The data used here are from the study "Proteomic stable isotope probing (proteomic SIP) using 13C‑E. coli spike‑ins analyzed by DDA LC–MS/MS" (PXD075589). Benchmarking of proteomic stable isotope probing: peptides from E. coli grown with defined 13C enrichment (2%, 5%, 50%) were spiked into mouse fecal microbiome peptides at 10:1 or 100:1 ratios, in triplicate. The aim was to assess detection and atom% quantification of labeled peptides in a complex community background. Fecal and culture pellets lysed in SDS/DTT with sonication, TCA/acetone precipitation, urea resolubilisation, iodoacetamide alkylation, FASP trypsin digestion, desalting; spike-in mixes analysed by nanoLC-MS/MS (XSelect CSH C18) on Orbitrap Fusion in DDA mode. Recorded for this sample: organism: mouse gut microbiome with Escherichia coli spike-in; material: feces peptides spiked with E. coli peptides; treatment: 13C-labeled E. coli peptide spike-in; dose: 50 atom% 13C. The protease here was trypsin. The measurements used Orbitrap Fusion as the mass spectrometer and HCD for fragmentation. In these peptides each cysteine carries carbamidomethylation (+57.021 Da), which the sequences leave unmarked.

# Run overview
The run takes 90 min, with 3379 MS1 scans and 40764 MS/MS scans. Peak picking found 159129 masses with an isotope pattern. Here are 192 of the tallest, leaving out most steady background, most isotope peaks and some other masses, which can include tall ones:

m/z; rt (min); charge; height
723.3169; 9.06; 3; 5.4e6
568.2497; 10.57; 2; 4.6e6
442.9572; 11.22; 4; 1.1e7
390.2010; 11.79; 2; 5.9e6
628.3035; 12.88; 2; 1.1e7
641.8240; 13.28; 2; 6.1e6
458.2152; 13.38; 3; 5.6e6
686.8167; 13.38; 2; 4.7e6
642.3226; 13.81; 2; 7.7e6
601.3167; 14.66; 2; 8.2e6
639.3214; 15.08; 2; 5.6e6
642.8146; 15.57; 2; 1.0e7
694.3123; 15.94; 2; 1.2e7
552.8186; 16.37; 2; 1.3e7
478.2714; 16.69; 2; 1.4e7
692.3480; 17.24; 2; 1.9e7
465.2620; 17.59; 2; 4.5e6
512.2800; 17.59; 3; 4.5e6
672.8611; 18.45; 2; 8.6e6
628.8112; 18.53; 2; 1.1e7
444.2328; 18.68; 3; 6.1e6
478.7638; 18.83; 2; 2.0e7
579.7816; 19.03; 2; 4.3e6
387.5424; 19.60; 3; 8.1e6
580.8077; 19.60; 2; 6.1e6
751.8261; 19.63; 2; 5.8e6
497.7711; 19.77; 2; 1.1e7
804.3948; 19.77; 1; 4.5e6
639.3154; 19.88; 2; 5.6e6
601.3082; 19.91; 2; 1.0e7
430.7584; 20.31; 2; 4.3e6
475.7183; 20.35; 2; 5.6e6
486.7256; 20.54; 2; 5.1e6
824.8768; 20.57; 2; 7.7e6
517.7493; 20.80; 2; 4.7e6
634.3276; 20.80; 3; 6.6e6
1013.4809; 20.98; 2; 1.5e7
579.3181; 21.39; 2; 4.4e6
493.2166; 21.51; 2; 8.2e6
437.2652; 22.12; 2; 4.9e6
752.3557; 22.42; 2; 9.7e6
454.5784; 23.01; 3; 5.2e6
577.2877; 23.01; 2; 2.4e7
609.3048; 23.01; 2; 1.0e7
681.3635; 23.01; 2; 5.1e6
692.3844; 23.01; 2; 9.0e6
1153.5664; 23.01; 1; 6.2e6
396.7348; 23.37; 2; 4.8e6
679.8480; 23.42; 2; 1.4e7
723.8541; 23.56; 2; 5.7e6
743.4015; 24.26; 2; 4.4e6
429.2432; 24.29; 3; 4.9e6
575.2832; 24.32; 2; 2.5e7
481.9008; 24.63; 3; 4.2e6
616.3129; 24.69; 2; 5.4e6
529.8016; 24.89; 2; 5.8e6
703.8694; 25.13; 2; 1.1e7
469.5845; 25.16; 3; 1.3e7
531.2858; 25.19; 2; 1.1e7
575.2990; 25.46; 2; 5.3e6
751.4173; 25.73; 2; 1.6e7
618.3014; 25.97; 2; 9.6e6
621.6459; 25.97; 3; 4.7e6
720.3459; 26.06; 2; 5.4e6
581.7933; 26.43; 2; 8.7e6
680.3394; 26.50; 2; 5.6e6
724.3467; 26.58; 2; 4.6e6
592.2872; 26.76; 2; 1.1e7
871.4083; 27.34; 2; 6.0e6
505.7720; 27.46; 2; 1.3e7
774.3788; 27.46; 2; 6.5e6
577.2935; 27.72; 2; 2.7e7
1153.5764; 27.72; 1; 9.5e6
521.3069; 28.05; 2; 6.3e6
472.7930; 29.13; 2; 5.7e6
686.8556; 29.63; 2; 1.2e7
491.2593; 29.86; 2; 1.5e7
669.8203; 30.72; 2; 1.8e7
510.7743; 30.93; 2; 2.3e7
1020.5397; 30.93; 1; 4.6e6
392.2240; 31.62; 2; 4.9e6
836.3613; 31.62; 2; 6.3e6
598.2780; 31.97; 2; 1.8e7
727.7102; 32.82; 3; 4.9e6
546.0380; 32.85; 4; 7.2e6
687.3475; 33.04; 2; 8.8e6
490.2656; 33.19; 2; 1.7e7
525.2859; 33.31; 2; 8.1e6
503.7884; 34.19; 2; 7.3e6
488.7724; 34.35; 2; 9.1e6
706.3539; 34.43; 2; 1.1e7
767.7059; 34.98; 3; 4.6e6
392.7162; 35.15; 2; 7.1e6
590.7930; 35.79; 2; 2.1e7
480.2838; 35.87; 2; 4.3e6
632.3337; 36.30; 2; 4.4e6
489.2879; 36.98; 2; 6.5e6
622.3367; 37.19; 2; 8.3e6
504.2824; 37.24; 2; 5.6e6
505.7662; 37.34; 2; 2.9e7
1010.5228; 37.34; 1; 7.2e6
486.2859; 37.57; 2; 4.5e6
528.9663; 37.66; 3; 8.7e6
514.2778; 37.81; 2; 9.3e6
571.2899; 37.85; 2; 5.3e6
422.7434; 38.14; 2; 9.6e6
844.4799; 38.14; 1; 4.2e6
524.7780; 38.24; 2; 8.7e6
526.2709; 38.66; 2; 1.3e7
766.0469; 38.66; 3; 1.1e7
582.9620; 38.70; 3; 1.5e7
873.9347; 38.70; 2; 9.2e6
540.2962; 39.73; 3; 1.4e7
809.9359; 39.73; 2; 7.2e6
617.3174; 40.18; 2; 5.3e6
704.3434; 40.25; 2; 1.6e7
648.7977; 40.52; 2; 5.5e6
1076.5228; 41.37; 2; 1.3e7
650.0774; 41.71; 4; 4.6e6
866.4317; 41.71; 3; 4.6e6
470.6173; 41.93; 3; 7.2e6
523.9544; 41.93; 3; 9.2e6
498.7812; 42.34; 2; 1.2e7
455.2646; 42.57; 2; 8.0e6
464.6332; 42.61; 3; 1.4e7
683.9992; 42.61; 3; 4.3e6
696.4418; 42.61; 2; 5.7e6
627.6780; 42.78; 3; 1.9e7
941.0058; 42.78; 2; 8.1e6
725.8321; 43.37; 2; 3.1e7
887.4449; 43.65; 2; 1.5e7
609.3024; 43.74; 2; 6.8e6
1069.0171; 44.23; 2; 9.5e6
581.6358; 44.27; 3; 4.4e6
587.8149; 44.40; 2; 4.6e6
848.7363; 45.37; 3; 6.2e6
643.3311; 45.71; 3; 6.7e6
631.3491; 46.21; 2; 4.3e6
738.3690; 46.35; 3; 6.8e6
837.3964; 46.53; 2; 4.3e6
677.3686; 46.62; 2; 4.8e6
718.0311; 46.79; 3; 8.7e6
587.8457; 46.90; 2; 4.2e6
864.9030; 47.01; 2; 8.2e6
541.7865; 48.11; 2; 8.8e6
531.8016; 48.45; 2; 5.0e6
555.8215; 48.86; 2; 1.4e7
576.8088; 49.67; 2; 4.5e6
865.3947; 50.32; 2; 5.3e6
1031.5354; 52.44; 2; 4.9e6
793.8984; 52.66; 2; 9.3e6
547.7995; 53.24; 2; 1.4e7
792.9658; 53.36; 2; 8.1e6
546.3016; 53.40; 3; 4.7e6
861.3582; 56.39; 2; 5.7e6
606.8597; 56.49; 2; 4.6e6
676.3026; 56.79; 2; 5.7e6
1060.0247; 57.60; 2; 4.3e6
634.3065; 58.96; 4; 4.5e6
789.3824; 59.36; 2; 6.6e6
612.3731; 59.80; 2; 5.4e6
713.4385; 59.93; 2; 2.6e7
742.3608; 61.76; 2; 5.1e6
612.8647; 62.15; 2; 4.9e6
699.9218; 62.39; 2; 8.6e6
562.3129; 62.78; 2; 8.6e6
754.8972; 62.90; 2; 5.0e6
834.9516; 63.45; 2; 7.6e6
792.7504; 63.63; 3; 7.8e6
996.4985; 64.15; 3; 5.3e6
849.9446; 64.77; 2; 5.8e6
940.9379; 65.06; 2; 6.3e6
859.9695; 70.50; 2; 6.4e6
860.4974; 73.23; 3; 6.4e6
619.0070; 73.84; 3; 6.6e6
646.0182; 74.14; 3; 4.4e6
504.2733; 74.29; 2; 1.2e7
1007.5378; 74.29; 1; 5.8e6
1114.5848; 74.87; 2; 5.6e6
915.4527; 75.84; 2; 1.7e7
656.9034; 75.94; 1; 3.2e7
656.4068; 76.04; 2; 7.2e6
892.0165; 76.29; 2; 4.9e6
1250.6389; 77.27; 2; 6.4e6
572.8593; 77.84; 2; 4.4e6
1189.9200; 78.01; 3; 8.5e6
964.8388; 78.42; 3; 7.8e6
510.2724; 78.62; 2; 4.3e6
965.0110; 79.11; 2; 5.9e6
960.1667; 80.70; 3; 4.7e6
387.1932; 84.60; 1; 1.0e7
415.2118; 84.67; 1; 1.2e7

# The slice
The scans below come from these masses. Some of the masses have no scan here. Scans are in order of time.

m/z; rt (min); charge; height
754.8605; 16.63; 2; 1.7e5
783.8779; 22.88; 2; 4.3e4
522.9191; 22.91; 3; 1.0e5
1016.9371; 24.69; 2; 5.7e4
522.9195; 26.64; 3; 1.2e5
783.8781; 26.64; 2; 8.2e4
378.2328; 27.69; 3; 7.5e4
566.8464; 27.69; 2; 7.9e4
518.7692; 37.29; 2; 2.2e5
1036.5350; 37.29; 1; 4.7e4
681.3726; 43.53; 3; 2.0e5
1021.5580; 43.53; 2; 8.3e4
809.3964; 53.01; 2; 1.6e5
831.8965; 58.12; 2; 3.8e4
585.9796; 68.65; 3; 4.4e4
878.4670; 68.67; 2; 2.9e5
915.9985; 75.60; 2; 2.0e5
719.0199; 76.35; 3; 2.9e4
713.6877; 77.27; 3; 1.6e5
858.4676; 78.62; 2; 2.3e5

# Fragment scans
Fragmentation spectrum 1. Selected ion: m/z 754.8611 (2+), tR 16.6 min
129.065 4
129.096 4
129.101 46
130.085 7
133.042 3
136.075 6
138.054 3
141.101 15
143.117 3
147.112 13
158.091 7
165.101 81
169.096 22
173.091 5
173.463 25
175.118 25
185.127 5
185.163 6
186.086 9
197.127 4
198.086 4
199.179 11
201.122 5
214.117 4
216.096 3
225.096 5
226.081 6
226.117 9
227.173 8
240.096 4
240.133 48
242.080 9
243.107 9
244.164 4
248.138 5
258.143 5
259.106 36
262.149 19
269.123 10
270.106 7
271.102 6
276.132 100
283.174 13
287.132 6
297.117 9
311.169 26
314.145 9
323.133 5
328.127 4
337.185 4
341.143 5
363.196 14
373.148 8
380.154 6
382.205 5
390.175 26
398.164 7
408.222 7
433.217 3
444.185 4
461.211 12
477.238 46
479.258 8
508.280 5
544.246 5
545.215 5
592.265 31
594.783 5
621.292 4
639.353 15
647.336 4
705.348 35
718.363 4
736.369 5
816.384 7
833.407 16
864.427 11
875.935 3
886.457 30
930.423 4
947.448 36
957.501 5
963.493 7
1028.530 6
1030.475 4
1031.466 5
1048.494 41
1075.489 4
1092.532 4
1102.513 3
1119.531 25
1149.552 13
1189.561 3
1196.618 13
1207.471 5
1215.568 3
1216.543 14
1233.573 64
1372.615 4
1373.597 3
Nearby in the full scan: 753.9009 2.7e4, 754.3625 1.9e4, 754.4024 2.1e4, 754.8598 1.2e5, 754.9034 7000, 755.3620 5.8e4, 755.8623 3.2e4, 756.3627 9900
Peak identities:
158.091 → y1-17
173.091 → internal-AT
175.118 → y1
186.086 → internal-NA
198.086 → internal-TN-18
216.096 → internal-TN
243.107 → internal-QN
248.138 → a2
259.106 → b2-17
262.149 → y2
269.123 → internal-NAT-18
276.132 → b2
287.132 → internal-NAT
314.145 → internal-QNA
363.196 → y3
373.148 → b3-17
390.175 → b3
433.217 → a4
444.185 → b4-17
461.211 → b4
477.238 → y4
544.246 → b5-18
592.265 → y5
705.348 → y6
816.384 → y7-17
833.407 → y7
930.423 → y8-17
947.448 → y8
1030.475 → y9-18
1031.466 → y9-17
1048.494 → y9
1102.513 → y10-17
1119.531 → y10
1215.568 → y11-18
1216.543 → y11-17
1233.573 → y11
Proposed peptide: FQNATNQLDNTSR
Probability: 0.99

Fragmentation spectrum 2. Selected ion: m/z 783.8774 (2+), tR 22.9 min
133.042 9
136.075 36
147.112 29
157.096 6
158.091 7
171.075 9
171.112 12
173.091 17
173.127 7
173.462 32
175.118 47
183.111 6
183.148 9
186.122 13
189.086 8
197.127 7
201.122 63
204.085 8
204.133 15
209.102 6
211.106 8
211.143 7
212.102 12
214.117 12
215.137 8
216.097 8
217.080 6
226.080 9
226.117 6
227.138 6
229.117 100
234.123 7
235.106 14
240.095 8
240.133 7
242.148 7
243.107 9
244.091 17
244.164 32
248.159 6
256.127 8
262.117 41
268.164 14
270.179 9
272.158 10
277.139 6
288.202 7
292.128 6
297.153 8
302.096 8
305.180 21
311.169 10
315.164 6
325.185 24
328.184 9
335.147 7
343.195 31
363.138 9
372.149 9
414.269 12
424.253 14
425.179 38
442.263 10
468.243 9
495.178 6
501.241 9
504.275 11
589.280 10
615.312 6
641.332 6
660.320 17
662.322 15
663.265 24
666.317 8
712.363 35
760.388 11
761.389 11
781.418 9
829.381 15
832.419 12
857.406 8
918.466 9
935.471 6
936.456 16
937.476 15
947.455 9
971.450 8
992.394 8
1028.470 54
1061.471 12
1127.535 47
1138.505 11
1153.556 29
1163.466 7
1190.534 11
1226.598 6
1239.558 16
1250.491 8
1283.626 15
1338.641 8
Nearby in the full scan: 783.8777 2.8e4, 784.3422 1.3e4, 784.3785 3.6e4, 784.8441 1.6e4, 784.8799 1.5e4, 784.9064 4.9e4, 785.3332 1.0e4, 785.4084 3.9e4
Peak identities:
136.075 → immonium Y
147.112 → y1
186.122 → y2-18
201.122 → a2
204.133 → y2
211.106 → b2-18
229.117 → b2
305.180 → y3
328.184 → b3
468.243 → y4
615.312 → y5
712.363 → y6
936.456 → y8
1138.505 → y10
1239.558 → y11
Proposed peptide: VEVTSDSHPFYTGK
Probability: 0.99

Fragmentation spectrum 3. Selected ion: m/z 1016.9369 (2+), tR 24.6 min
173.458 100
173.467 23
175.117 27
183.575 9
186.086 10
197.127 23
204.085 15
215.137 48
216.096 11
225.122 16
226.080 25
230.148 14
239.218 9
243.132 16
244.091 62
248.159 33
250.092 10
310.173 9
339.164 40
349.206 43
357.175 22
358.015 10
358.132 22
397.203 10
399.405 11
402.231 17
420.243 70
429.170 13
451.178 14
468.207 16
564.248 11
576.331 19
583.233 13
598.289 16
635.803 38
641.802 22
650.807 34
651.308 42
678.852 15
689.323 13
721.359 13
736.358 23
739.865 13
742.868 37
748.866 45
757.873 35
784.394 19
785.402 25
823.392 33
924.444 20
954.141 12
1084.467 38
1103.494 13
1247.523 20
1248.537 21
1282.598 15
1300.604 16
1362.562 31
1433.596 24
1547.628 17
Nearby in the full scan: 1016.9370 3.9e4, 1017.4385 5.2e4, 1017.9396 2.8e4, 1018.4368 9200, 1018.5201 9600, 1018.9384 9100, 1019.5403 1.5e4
Peak identities:
215.137 → a2
225.122 → b2-18
230.148 → y2-18
243.132 → b2
248.159 → y2
339.164 → b3-18
349.206 → y3
357.175 → b3
358.132 → internal-NEN
402.231 → y4-18
420.243 → y4
429.170 → internal-NENA
468.207 → b4-18
576.331 → y6
583.233 → b5-17
736.358 → y7
823.392 → y8
924.444 → y9
1084.467 → y10
1247.523 → y11
1248.537 → y11 13C
1362.562 → y12
1433.596 → y13
1547.628 → y14
Proposed peptide: ELNENADYCTSCGVATTK
Probability: 0.99

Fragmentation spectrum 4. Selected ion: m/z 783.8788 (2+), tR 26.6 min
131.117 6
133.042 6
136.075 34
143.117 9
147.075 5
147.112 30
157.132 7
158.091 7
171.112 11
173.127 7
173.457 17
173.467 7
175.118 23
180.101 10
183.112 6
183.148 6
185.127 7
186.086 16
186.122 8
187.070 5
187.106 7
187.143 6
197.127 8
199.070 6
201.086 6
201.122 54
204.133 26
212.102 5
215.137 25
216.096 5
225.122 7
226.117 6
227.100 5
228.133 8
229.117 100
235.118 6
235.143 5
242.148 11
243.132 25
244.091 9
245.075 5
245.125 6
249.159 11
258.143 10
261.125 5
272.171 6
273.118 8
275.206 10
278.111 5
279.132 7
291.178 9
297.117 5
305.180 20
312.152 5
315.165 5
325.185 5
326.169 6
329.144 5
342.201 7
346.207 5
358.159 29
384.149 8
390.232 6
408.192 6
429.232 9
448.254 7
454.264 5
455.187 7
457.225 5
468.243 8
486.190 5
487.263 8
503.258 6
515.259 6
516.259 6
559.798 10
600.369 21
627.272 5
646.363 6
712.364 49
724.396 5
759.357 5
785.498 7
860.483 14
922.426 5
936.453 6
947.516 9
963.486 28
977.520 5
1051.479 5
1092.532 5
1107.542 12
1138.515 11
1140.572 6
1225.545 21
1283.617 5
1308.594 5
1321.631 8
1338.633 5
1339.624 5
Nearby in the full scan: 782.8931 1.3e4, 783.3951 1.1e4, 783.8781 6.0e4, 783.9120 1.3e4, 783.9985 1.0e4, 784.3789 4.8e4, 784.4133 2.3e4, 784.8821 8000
Same precursor as scan 2, but 4 min later. Shared peaks include that scan's b2, y1, y2, y3, y4, y6, y8 and y10.
Peak identities:
136.075 → immonium Y
147.112 → y1
186.122 → y2-18
187.106 → y2-17
201.122 → a2
204.133 → y2
229.117 → b2
305.180 → y3
408.192 → internal-PFY
429.232 → b4
468.243 → y4
516.259 → b5
712.364 → y6
936.453 → y8
1051.479 → y9
1138.515 → y10
1338.633 → y12
Proposed peptide: VEVTSDSHPFYTGK
Probability: 0.99

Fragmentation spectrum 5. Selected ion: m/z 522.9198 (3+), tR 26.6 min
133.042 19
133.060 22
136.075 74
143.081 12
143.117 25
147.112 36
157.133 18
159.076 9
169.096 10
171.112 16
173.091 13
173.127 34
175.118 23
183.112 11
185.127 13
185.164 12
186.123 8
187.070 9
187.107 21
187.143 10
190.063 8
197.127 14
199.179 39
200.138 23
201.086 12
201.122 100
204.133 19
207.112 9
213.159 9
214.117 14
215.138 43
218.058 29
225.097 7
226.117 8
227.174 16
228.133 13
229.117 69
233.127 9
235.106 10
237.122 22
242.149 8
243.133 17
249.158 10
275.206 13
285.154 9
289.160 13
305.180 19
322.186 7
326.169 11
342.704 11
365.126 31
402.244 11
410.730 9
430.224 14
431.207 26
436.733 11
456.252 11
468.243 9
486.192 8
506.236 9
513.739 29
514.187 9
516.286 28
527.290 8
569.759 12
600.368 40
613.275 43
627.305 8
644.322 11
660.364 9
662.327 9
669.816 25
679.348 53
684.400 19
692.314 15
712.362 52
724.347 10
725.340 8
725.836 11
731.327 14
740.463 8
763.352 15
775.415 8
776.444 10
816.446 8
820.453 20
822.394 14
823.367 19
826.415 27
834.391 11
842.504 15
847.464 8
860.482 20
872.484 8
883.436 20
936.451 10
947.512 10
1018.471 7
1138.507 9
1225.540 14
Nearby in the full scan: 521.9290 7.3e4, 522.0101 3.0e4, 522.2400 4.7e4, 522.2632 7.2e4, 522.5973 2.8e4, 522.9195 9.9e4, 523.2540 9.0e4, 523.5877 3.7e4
The same neutral mass as scan 2, at another charge, but 4 min later. The peaks in common include scan 2's b2, y1, y2, y3, y4, y6, y8 and y10.
Peak identities:
136.075 → immonium Y
147.112 → y1
186.123 → y2-18
187.107 → y2-17
201.122 → a2
204.133 → y2
229.117 → b2
305.180 → y3
468.243 → y4
569.759 → y10^2+
613.275 → b6-18
669.816 → y12^2+
712.362 → y6
936.451 → y8
1138.507 → y10
Proposed peptide: VEVTSDSHPFYTGK
Probability: 0.99

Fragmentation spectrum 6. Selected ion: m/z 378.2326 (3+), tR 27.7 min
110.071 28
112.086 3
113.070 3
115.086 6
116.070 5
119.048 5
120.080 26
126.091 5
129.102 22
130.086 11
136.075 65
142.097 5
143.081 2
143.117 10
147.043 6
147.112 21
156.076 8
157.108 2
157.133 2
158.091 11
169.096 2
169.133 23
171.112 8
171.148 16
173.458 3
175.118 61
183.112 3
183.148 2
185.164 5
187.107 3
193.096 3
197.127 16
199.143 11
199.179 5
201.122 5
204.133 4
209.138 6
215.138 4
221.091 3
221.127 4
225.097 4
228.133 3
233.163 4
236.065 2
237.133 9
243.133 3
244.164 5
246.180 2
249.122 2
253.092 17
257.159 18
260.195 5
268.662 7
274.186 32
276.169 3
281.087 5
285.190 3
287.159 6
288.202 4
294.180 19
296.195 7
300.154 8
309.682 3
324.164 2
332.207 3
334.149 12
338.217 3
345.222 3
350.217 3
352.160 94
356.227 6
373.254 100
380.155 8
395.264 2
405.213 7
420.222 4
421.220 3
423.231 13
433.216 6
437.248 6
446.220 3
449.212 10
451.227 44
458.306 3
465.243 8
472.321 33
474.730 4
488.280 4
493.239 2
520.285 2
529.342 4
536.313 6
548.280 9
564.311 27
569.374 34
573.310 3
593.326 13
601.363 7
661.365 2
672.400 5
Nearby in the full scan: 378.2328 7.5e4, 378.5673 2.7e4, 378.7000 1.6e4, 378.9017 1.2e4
Peak identities:
110.071 → immonium H
112.086 → immonium R-17
157.108 → y1-18
158.091 → y1-17
169.133 → internal-PV-28
171.148 → internal-VV-28
175.118 → y1
187.107 → a2
197.127 → internal-PV
199.143 → internal-VV
209.138 → internal-HV-28
225.097 → internal-DH-28
237.133 → internal-HV
253.092 → internal-DH
257.159 → y2-17
274.186 → y2
285.190 → y5^2+
296.195 → internal-PVV
324.164 → a3
334.149 → b3-18
350.217 → internal-HVI
352.160 → b3
356.227 → y3-17
373.254 → y3
395.264 → internal-PVVV
423.231 → a4
433.216 → b4-18
451.227 → b4
465.243 → internal-DHVI
472.321 → y4
536.313 → a5
564.311 → b5
569.374 → y5
661.365 → b6
Proposed peptide: VDHVIPVVVR
Probability: 0.99

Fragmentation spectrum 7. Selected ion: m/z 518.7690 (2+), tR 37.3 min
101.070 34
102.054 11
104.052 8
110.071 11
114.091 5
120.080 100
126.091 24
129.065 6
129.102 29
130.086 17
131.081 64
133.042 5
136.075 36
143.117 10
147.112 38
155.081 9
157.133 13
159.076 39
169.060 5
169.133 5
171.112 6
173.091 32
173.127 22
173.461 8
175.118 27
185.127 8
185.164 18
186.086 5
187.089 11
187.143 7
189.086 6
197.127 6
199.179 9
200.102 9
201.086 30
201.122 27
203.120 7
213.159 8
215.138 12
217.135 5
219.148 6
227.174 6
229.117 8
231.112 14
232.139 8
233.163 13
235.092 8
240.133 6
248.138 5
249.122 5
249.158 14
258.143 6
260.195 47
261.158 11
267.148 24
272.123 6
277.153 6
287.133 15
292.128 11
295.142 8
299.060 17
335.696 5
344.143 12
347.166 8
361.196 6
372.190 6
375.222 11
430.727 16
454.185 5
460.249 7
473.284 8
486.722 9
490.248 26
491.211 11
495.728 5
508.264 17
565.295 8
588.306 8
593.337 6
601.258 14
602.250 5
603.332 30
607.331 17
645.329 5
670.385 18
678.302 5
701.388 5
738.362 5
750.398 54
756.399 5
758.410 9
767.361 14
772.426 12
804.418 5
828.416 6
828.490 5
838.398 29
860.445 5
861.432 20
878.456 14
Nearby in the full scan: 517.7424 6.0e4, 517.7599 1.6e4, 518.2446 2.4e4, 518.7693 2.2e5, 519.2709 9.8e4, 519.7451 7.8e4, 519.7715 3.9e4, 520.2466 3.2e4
Peak identities:
101.070 → immonium Q
120.080 → immonium F
129.102 → y1-18
130.086 → y1-17
131.081 → a2
147.112 → y1
159.076 → b2
260.195 → y2
287.133 → b3
344.143 → internal-LDD
375.222 → y3
430.727 → y7-18^2+
490.248 → y4
491.211 → internal-FLDD
603.332 → y5
750.398 → y6
860.445 → y7-18
861.432 → y7-17
878.456 → y7
Proposed peptide: SAQFLDDIK
Probability: 0.99
Probably mixed in: AEACVFWR [z=2] - y1 175.118, b2 201.086, b3 272.123, y2 361.196, y3 508.264, y4 607.331, y5 767.361, y6 838.398

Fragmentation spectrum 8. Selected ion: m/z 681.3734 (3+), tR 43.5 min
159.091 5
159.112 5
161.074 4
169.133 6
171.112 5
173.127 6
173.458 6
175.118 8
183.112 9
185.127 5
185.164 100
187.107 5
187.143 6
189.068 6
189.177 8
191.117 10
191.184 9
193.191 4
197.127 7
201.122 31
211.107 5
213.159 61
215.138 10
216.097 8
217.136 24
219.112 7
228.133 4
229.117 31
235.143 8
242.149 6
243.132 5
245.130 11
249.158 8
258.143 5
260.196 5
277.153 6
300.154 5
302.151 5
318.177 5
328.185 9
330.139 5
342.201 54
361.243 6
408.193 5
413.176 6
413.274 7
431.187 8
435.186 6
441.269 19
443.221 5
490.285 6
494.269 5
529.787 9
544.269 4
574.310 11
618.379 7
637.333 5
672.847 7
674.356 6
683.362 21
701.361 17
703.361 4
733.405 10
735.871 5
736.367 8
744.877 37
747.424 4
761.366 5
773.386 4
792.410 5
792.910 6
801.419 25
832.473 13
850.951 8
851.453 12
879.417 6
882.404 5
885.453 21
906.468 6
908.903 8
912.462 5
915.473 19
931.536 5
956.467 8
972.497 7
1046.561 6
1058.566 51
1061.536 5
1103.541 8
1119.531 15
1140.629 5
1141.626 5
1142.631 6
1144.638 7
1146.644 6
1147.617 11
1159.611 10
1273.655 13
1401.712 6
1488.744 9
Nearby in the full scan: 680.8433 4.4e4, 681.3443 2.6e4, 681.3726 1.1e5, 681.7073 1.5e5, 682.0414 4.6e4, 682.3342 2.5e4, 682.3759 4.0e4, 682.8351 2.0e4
Peak identities:
173.127 → internal-IS-28
183.112 → internal-IS-18
185.164 → a2
187.143 → internal-TI-28
197.127 → internal-TI-18
201.122 → internal-IS
211.107 → internal-VE-18
213.159 → b2
215.138 → internal-TI
216.097 → internal-NT
229.117 → internal-VE
258.143 → internal-KE
260.196 → y2
328.185 → internal-VEV
330.139 → internal-SGAN
342.201 → b3
361.243 → y3
413.274 → a4
441.269 → b4
490.285 → y4
529.787 → y9^2+
618.379 → y5
637.333 → y11^2+
672.847 → y12^2+
701.361 → y13^2+
735.871 → y14-18^2+
736.367 → y14-17^2+
744.877 → y14^2+
792.410 → y15-18^2+
792.910 → y15-17^2+
801.419 → y15^2+
850.951 → y16^2+
851.453 → y16^2+ 13C
906.468 → y17-18^2+
915.473 → y17^2+
1058.566 → y9
1159.611 → y10
1273.655 → y11
1401.712 → y13
1488.744 → y14
Proposed peptide: LVEVISGANTPDEVKETIK
Probability: 0.98

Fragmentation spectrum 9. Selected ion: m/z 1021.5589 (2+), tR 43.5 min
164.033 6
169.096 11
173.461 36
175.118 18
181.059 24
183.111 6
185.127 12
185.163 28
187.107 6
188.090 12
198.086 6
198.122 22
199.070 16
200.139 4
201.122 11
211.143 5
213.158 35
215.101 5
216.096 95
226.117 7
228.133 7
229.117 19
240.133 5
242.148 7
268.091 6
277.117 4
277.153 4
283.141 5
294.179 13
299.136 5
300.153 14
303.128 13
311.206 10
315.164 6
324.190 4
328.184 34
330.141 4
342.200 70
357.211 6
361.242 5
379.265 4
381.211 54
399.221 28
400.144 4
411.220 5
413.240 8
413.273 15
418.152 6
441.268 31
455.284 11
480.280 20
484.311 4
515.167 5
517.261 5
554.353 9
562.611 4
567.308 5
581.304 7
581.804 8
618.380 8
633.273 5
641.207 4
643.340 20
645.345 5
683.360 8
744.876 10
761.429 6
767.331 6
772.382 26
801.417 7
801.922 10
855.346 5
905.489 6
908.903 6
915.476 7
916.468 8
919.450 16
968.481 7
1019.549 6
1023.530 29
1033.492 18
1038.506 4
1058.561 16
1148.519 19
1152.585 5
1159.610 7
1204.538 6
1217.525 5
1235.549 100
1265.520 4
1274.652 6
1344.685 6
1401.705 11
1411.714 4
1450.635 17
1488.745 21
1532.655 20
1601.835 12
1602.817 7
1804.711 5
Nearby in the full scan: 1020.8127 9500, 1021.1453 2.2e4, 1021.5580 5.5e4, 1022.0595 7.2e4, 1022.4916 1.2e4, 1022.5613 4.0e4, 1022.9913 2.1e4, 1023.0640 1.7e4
Same neutral mass as scan 8, in a different charge state and at about the same time. The peaks in common include that scan's y5, y9, y10, y13, y14, y14^2+, y15^2+ and y17^2+.
Peak identities:
185.163 → a2
198.086 → internal-SGA-18
213.158 → b2
216.096 → internal-SGA
324.190 → b3-18
328.184 → internal-VEV
330.141 → internal-SGAN
342.200 → b3
357.211 → internal-EVK
361.242 → y3
413.273 → a4
441.268 → b4
554.353 → b5
618.380 → y5
744.876 → y14^2+
801.417 → y15^2+
801.922 → y15^2+ 13C
915.476 → y17^2+
1058.561 → y9
1159.610 → y10
1344.685 → y12
1401.705 → y13
1488.745 → y14
1601.835 → y15
Proposed peptide: LVEVISGANTPDEVKETIK
Probability: 0.99

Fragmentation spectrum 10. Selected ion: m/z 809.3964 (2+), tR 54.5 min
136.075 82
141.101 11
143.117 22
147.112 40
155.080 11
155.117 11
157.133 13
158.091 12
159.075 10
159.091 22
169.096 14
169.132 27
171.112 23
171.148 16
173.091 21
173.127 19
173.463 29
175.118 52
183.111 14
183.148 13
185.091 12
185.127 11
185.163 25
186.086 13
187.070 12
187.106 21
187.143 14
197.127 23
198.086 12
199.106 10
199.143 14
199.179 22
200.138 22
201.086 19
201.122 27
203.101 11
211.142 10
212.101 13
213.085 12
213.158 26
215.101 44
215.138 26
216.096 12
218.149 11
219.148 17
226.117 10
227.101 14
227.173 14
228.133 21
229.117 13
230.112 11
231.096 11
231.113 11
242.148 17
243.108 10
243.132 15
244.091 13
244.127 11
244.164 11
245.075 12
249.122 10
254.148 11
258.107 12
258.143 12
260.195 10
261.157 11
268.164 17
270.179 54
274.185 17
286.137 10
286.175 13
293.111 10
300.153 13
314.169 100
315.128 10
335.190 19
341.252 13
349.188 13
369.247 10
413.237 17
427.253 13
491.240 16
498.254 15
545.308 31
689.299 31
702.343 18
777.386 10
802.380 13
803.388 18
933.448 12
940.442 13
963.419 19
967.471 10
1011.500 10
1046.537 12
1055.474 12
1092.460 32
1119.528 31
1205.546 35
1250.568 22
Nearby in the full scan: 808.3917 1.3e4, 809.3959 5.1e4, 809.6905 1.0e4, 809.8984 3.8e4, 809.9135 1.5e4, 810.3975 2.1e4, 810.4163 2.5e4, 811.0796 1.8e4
Peak identities:
136.075 → immonium Y
147.112 → y1
187.106 → a2
215.101 → b2
286.175 → a3
314.169 → b3
335.190 → y3
413.237 → b4
427.253 → internal-DVVL
498.254 → y4
702.343 → y6
803.388 → y7
963.419 → y8
1092.460 → y9
1205.546 → y10
Proposed peptide: VDVVLECTGFYTSK
Probability: 0.99

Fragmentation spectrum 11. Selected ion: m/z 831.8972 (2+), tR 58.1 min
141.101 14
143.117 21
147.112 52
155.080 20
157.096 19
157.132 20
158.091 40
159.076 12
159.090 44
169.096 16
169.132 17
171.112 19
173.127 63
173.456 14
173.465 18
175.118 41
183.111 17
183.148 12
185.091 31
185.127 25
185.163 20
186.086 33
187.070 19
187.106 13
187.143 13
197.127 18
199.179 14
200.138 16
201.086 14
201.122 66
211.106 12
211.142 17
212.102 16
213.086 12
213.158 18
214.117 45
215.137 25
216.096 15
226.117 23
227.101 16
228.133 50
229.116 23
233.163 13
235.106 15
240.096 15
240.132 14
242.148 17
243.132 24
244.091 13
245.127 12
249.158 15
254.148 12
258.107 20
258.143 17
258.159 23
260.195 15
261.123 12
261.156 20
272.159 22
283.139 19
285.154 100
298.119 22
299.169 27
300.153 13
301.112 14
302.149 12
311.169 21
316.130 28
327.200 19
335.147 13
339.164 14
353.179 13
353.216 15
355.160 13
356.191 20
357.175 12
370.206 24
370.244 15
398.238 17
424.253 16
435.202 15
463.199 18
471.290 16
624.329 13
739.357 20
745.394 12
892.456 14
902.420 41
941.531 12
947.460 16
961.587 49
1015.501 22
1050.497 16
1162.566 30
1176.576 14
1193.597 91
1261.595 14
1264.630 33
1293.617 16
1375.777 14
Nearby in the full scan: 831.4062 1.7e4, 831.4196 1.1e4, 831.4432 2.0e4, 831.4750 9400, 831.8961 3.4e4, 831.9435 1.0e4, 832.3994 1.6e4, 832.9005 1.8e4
Peak identities:
147.112 → y1
158.091 → a2
186.086 → b2
260.195 → y2
283.139 → b3
624.329 → y5
739.357 → y6
902.420 → y7
1015.501 → y8
1162.566 → y9
1293.617 → y10
Proposed peptide: NAPSMFIYDNSYIK
Probability: 0.90
Probably mixed in: VNAIAPGFFLTNQNR [z=2] - y1 175.118, b2 214.117, b3 285.154, b4 398.238, y6 745.394, y7 892.456, y10 1193.597, y11 1264.630

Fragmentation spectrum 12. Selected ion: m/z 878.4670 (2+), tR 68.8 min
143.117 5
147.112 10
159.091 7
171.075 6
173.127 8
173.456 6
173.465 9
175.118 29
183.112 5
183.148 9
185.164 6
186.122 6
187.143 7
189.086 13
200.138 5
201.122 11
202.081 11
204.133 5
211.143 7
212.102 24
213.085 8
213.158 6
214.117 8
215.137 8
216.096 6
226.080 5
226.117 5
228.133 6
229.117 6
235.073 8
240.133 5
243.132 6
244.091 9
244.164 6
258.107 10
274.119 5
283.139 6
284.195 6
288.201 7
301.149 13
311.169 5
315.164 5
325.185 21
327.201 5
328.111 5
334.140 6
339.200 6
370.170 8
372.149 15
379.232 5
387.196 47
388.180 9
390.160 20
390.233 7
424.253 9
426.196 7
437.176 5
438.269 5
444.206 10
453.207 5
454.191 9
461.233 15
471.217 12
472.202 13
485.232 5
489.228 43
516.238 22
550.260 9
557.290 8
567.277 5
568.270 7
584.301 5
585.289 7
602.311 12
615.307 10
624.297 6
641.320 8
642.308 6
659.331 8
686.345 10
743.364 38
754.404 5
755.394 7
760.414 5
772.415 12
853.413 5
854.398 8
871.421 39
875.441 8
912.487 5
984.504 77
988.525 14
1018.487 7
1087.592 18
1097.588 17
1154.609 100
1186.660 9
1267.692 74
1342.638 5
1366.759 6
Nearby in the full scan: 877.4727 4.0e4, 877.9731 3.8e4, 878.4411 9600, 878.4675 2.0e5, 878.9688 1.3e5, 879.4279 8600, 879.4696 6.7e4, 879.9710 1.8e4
Peak identities:
171.075 → b2-18
175.118 → y1
185.164 → internal-VL-28
186.122 → internal-NV-28
189.086 → b2
201.122 → internal-VE-28
202.081 → internal-SN
213.085 → internal-PD
213.158 → internal-VL
214.117 → internal-NV
228.133 → internal-GAV
229.117 → internal-VE
258.107 → b3-18
283.139 → internal-SNV-18
284.195 → internal-LGI
301.149 → internal-SNV
327.201 → internal-NVL
370.170 → y3-17
372.149 → b4-18
387.196 → y3
388.180 → internal-SSNV
390.160 → b4
461.233 → a5
471.217 → b5-18
472.202 → b5-17
489.228 → b5
516.238 → y4
584.301 → b6-18
585.289 → b6-17
602.311 → b6
615.307 → y5
641.320 → b7-18
642.308 → b7-17
659.331 → b7
686.345 → y6
743.364 → y7
754.404 → b8-18
755.394 → b8-17
772.415 → b8
853.413 → y8-18
854.398 → y8-17
871.421 → y8
984.504 → y9
1097.588 → y10
1154.609 → y11
1267.692 → y12
1366.759 → y13
Proposed peptide: TSSNVLGIIQGAVEPDR
Probability: 0.99

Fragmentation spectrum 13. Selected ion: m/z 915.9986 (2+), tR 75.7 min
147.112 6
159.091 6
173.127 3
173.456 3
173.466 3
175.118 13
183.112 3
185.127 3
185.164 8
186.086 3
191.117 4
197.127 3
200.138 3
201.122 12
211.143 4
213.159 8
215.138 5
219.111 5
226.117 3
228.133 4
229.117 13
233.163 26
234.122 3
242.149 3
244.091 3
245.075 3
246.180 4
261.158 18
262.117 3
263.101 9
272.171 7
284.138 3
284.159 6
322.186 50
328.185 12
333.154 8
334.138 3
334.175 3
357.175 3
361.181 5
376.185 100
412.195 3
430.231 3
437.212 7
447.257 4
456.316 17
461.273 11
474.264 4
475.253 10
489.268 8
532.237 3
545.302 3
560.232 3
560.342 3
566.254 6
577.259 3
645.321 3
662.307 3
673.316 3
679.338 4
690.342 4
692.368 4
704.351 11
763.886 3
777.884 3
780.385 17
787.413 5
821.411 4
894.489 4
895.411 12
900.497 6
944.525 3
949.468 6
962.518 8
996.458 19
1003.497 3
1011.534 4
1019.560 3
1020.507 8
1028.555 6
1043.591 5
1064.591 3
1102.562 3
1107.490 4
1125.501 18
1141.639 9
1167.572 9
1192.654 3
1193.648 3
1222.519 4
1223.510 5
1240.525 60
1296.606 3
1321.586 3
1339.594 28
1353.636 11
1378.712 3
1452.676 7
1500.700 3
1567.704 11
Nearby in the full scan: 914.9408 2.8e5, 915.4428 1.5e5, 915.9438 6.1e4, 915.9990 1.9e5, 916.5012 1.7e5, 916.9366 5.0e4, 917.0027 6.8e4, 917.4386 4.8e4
Peak identities:
147.112 → y1
246.180 → y2
334.175 → b3
456.316 → y4
560.232 → b5-17
577.259 → b5
673.316 → b6-17
690.342 → b6
787.413 → y7
900.497 → y8
1011.534 → y9-17
1028.555 → y9
1141.639 → y10
Proposed peptide: IGYENLLQLTDDPLVK
Probability: 0.90

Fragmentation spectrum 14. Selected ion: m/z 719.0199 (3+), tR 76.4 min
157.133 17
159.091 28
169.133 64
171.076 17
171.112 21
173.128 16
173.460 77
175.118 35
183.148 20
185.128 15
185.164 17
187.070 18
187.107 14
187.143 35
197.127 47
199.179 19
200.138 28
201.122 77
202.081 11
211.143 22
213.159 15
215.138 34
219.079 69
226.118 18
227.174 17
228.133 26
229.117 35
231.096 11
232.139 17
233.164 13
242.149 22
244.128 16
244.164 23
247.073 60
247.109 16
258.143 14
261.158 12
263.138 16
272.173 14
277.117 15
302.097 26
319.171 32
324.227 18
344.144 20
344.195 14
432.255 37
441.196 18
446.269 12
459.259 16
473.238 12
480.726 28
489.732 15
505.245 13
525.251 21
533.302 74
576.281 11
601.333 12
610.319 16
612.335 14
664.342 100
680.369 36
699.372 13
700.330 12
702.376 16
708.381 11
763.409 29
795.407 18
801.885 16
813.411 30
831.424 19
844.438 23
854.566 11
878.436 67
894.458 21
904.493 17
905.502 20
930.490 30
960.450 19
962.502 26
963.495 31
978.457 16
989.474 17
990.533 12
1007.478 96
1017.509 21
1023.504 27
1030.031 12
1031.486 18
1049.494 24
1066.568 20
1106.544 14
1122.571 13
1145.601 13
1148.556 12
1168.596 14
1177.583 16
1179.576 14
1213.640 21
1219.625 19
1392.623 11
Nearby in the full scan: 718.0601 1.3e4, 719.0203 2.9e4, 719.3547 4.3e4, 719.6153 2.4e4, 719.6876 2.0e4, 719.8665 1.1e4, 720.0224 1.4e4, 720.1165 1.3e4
Peak identities:
175.118 → y1
231.096 → b2
232.139 → y2
258.143 → internal-ISG
319.171 → y3
344.144 → internal-VED
432.255 → y4
480.726 → b8-18^2+
489.732 → b8^2+
505.245 → internal-PFLM(ox)
525.251 → b9^2+
533.302 → y5
576.281 → internal-PFLM(ox)A
664.342 → y6
700.330 → b6-18
763.409 → y7
813.411 → b7-18
831.424 → b7
878.436 → y8
960.450 → b8-18
978.457 → b8
989.474 → y9-18
1007.478 → y9
1031.486 → b9-18
1049.494 → b9
1106.544 → y10
1148.556 → b10
1177.583 → y11
1392.623 → b12
Proposed peptide: ETDKPFLM(ox)AVEDVMTISGR
Probability: 0.99

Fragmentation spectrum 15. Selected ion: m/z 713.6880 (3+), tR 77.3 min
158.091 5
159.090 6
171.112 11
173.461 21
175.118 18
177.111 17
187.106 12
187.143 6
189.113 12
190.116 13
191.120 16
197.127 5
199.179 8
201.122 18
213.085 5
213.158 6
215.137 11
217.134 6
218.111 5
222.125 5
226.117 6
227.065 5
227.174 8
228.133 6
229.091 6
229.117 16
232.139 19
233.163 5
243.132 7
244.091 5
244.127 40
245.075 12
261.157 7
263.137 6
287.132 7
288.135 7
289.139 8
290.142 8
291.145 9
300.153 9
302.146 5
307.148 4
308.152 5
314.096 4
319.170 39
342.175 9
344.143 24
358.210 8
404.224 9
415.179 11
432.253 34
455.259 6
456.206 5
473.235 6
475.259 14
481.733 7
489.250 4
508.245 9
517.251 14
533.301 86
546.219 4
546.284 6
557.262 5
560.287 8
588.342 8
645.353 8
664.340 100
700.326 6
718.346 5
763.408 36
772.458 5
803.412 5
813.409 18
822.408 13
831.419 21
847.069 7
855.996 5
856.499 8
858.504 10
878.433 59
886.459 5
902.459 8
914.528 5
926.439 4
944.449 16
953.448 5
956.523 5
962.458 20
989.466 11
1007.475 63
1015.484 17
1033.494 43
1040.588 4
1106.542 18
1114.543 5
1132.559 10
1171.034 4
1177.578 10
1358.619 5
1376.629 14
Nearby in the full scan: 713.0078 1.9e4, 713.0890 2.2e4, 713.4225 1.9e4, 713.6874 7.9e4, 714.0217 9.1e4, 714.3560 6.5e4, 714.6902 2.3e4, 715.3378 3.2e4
Relative to scan 14, the neutral mass is about 16.00 Da lighter. The peaks in common include scan 14's y4, y5, y6, y7, y8, y9, y10 and y11. Shifted by that mass, divided by the ion's charge: that scan's b8 to 962.458, b8^2+ to 481.733, b9 to 1033.494, b9^2+ to 517.251, b10 to 1132.559.
Peak identities:
158.091 → y1-17
171.112 → internal-AV
175.118 → y1
187.143 → internal-TI-28
197.127 → internal-TI-18
201.122 → internal-IS
213.085 → b2-18
215.137 → internal-TI
227.065 → internal-ED-18
229.117 → internal-VE
232.139 → y2
233.163 → internal-FL-28
244.127 → internal-DK
245.075 → internal-ED
261.157 → internal-FL
300.153 → internal-AVE
302.146 → y3-17
319.170 → y3
344.143 → internal-VED
358.210 → internal-PFL
415.179 → internal-AVED
432.253 → y4
456.206 → b4-18
481.733 → b8^2+
489.250 → internal-PFLM
508.245 → b9-18^2+
517.251 → b9^2+
533.301 → y5
560.287 → internal-PFLMA
664.340 → y6
700.326 → b6-18
763.408 → y7
813.409 → b7-18
831.419 → b7
878.433 → y8
944.449 → b8-18
962.458 → b8
989.466 → y9-18
1007.475 → y9
1015.484 → b9-18
1033.494 → b9
1106.542 → y10
1114.543 → b10-18
1132.559 → b10
1177.578 → y11
1358.619 → b12-18
1376.629 → b12
Proposed peptide: ETDKPFLMAVEDVMTISGR
Probability: 0.99

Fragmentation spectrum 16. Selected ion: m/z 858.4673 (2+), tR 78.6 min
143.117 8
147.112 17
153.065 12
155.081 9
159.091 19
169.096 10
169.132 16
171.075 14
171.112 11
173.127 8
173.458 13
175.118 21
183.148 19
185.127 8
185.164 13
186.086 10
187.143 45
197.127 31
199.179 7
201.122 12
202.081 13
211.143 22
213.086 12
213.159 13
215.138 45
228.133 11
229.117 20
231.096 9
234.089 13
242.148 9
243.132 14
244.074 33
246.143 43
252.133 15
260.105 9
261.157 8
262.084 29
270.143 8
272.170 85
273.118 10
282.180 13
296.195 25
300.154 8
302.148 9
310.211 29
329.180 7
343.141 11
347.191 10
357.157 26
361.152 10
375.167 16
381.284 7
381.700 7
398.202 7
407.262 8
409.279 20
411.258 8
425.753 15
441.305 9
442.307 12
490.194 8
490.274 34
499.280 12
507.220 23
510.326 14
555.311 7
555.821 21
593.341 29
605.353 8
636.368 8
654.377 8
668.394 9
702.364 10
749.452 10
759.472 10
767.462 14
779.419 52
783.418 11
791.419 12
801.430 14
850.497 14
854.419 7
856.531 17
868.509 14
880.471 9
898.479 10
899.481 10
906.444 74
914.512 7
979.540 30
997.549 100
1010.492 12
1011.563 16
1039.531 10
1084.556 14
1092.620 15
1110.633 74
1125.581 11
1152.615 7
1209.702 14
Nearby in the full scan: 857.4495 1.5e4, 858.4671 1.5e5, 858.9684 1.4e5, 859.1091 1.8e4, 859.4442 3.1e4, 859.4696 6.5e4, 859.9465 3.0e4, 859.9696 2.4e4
Peak identities:
169.132 → a2
197.127 → b2
228.133 → y2-18
229.117 → y2-17
246.143 → y2
296.195 → b3
310.211 → internal-PVI
329.180 → y3-18
343.141 → internal-VCT-18
347.191 → y3
357.157 → internal-CTL-18
361.152 → internal-VCT
375.167 → internal-CTL
381.284 → a4
409.279 → b4
411.258 → internal-PVIT
490.194 → y4-17
507.220 → y4
510.326 → b5
555.311 → internal-PVITGS
636.368 → b7-18
654.377 → b7
749.452 → b8-18
767.462 → b8
850.497 → b9-18
868.509 → b9
979.540 → b10-18
997.549 → b10
1092.620 → b11-18
1110.633 → b11
1209.702 → b12
Proposed peptide: VPVITGSLTELVCTLN
Probability: 0.98

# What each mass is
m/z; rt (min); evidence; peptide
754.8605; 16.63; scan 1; FQNATNQLDNTSR
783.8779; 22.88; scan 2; VEVTSDSHPFYTGK
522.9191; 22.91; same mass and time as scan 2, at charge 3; VEVTSDSHPFYTGK
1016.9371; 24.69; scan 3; ELNENADYCTSCGVATTK
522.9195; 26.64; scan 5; VEVTSDSHPFYTGK
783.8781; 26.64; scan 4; VEVTSDSHPFYTGK
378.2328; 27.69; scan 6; VDHVIPVVVR
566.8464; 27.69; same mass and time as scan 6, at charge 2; VDHVIPVVVR
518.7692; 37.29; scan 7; SAQFLDDIK
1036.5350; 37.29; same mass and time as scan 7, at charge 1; SAQFLDDIK
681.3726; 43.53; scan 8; LVEVISGANTPDEVKETIK
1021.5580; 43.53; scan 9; LVEVISGANTPDEVKETIK
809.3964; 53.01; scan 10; VDVVLECTGFYTSK
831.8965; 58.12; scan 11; NAPSMFIYDNSYIK
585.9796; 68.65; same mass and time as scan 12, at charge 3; TSSNVLGIIQGAVEPDR
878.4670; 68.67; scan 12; TSSNVLGIIQGAVEPDR
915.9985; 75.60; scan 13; IGYENLLQLTDDPLVK
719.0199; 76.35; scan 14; ETDKPFLM(ox)AVEDVMTISGR
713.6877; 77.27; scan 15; ETDKPFLMAVEDVMTISGR
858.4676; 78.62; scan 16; VPVITGSLTELVCTLN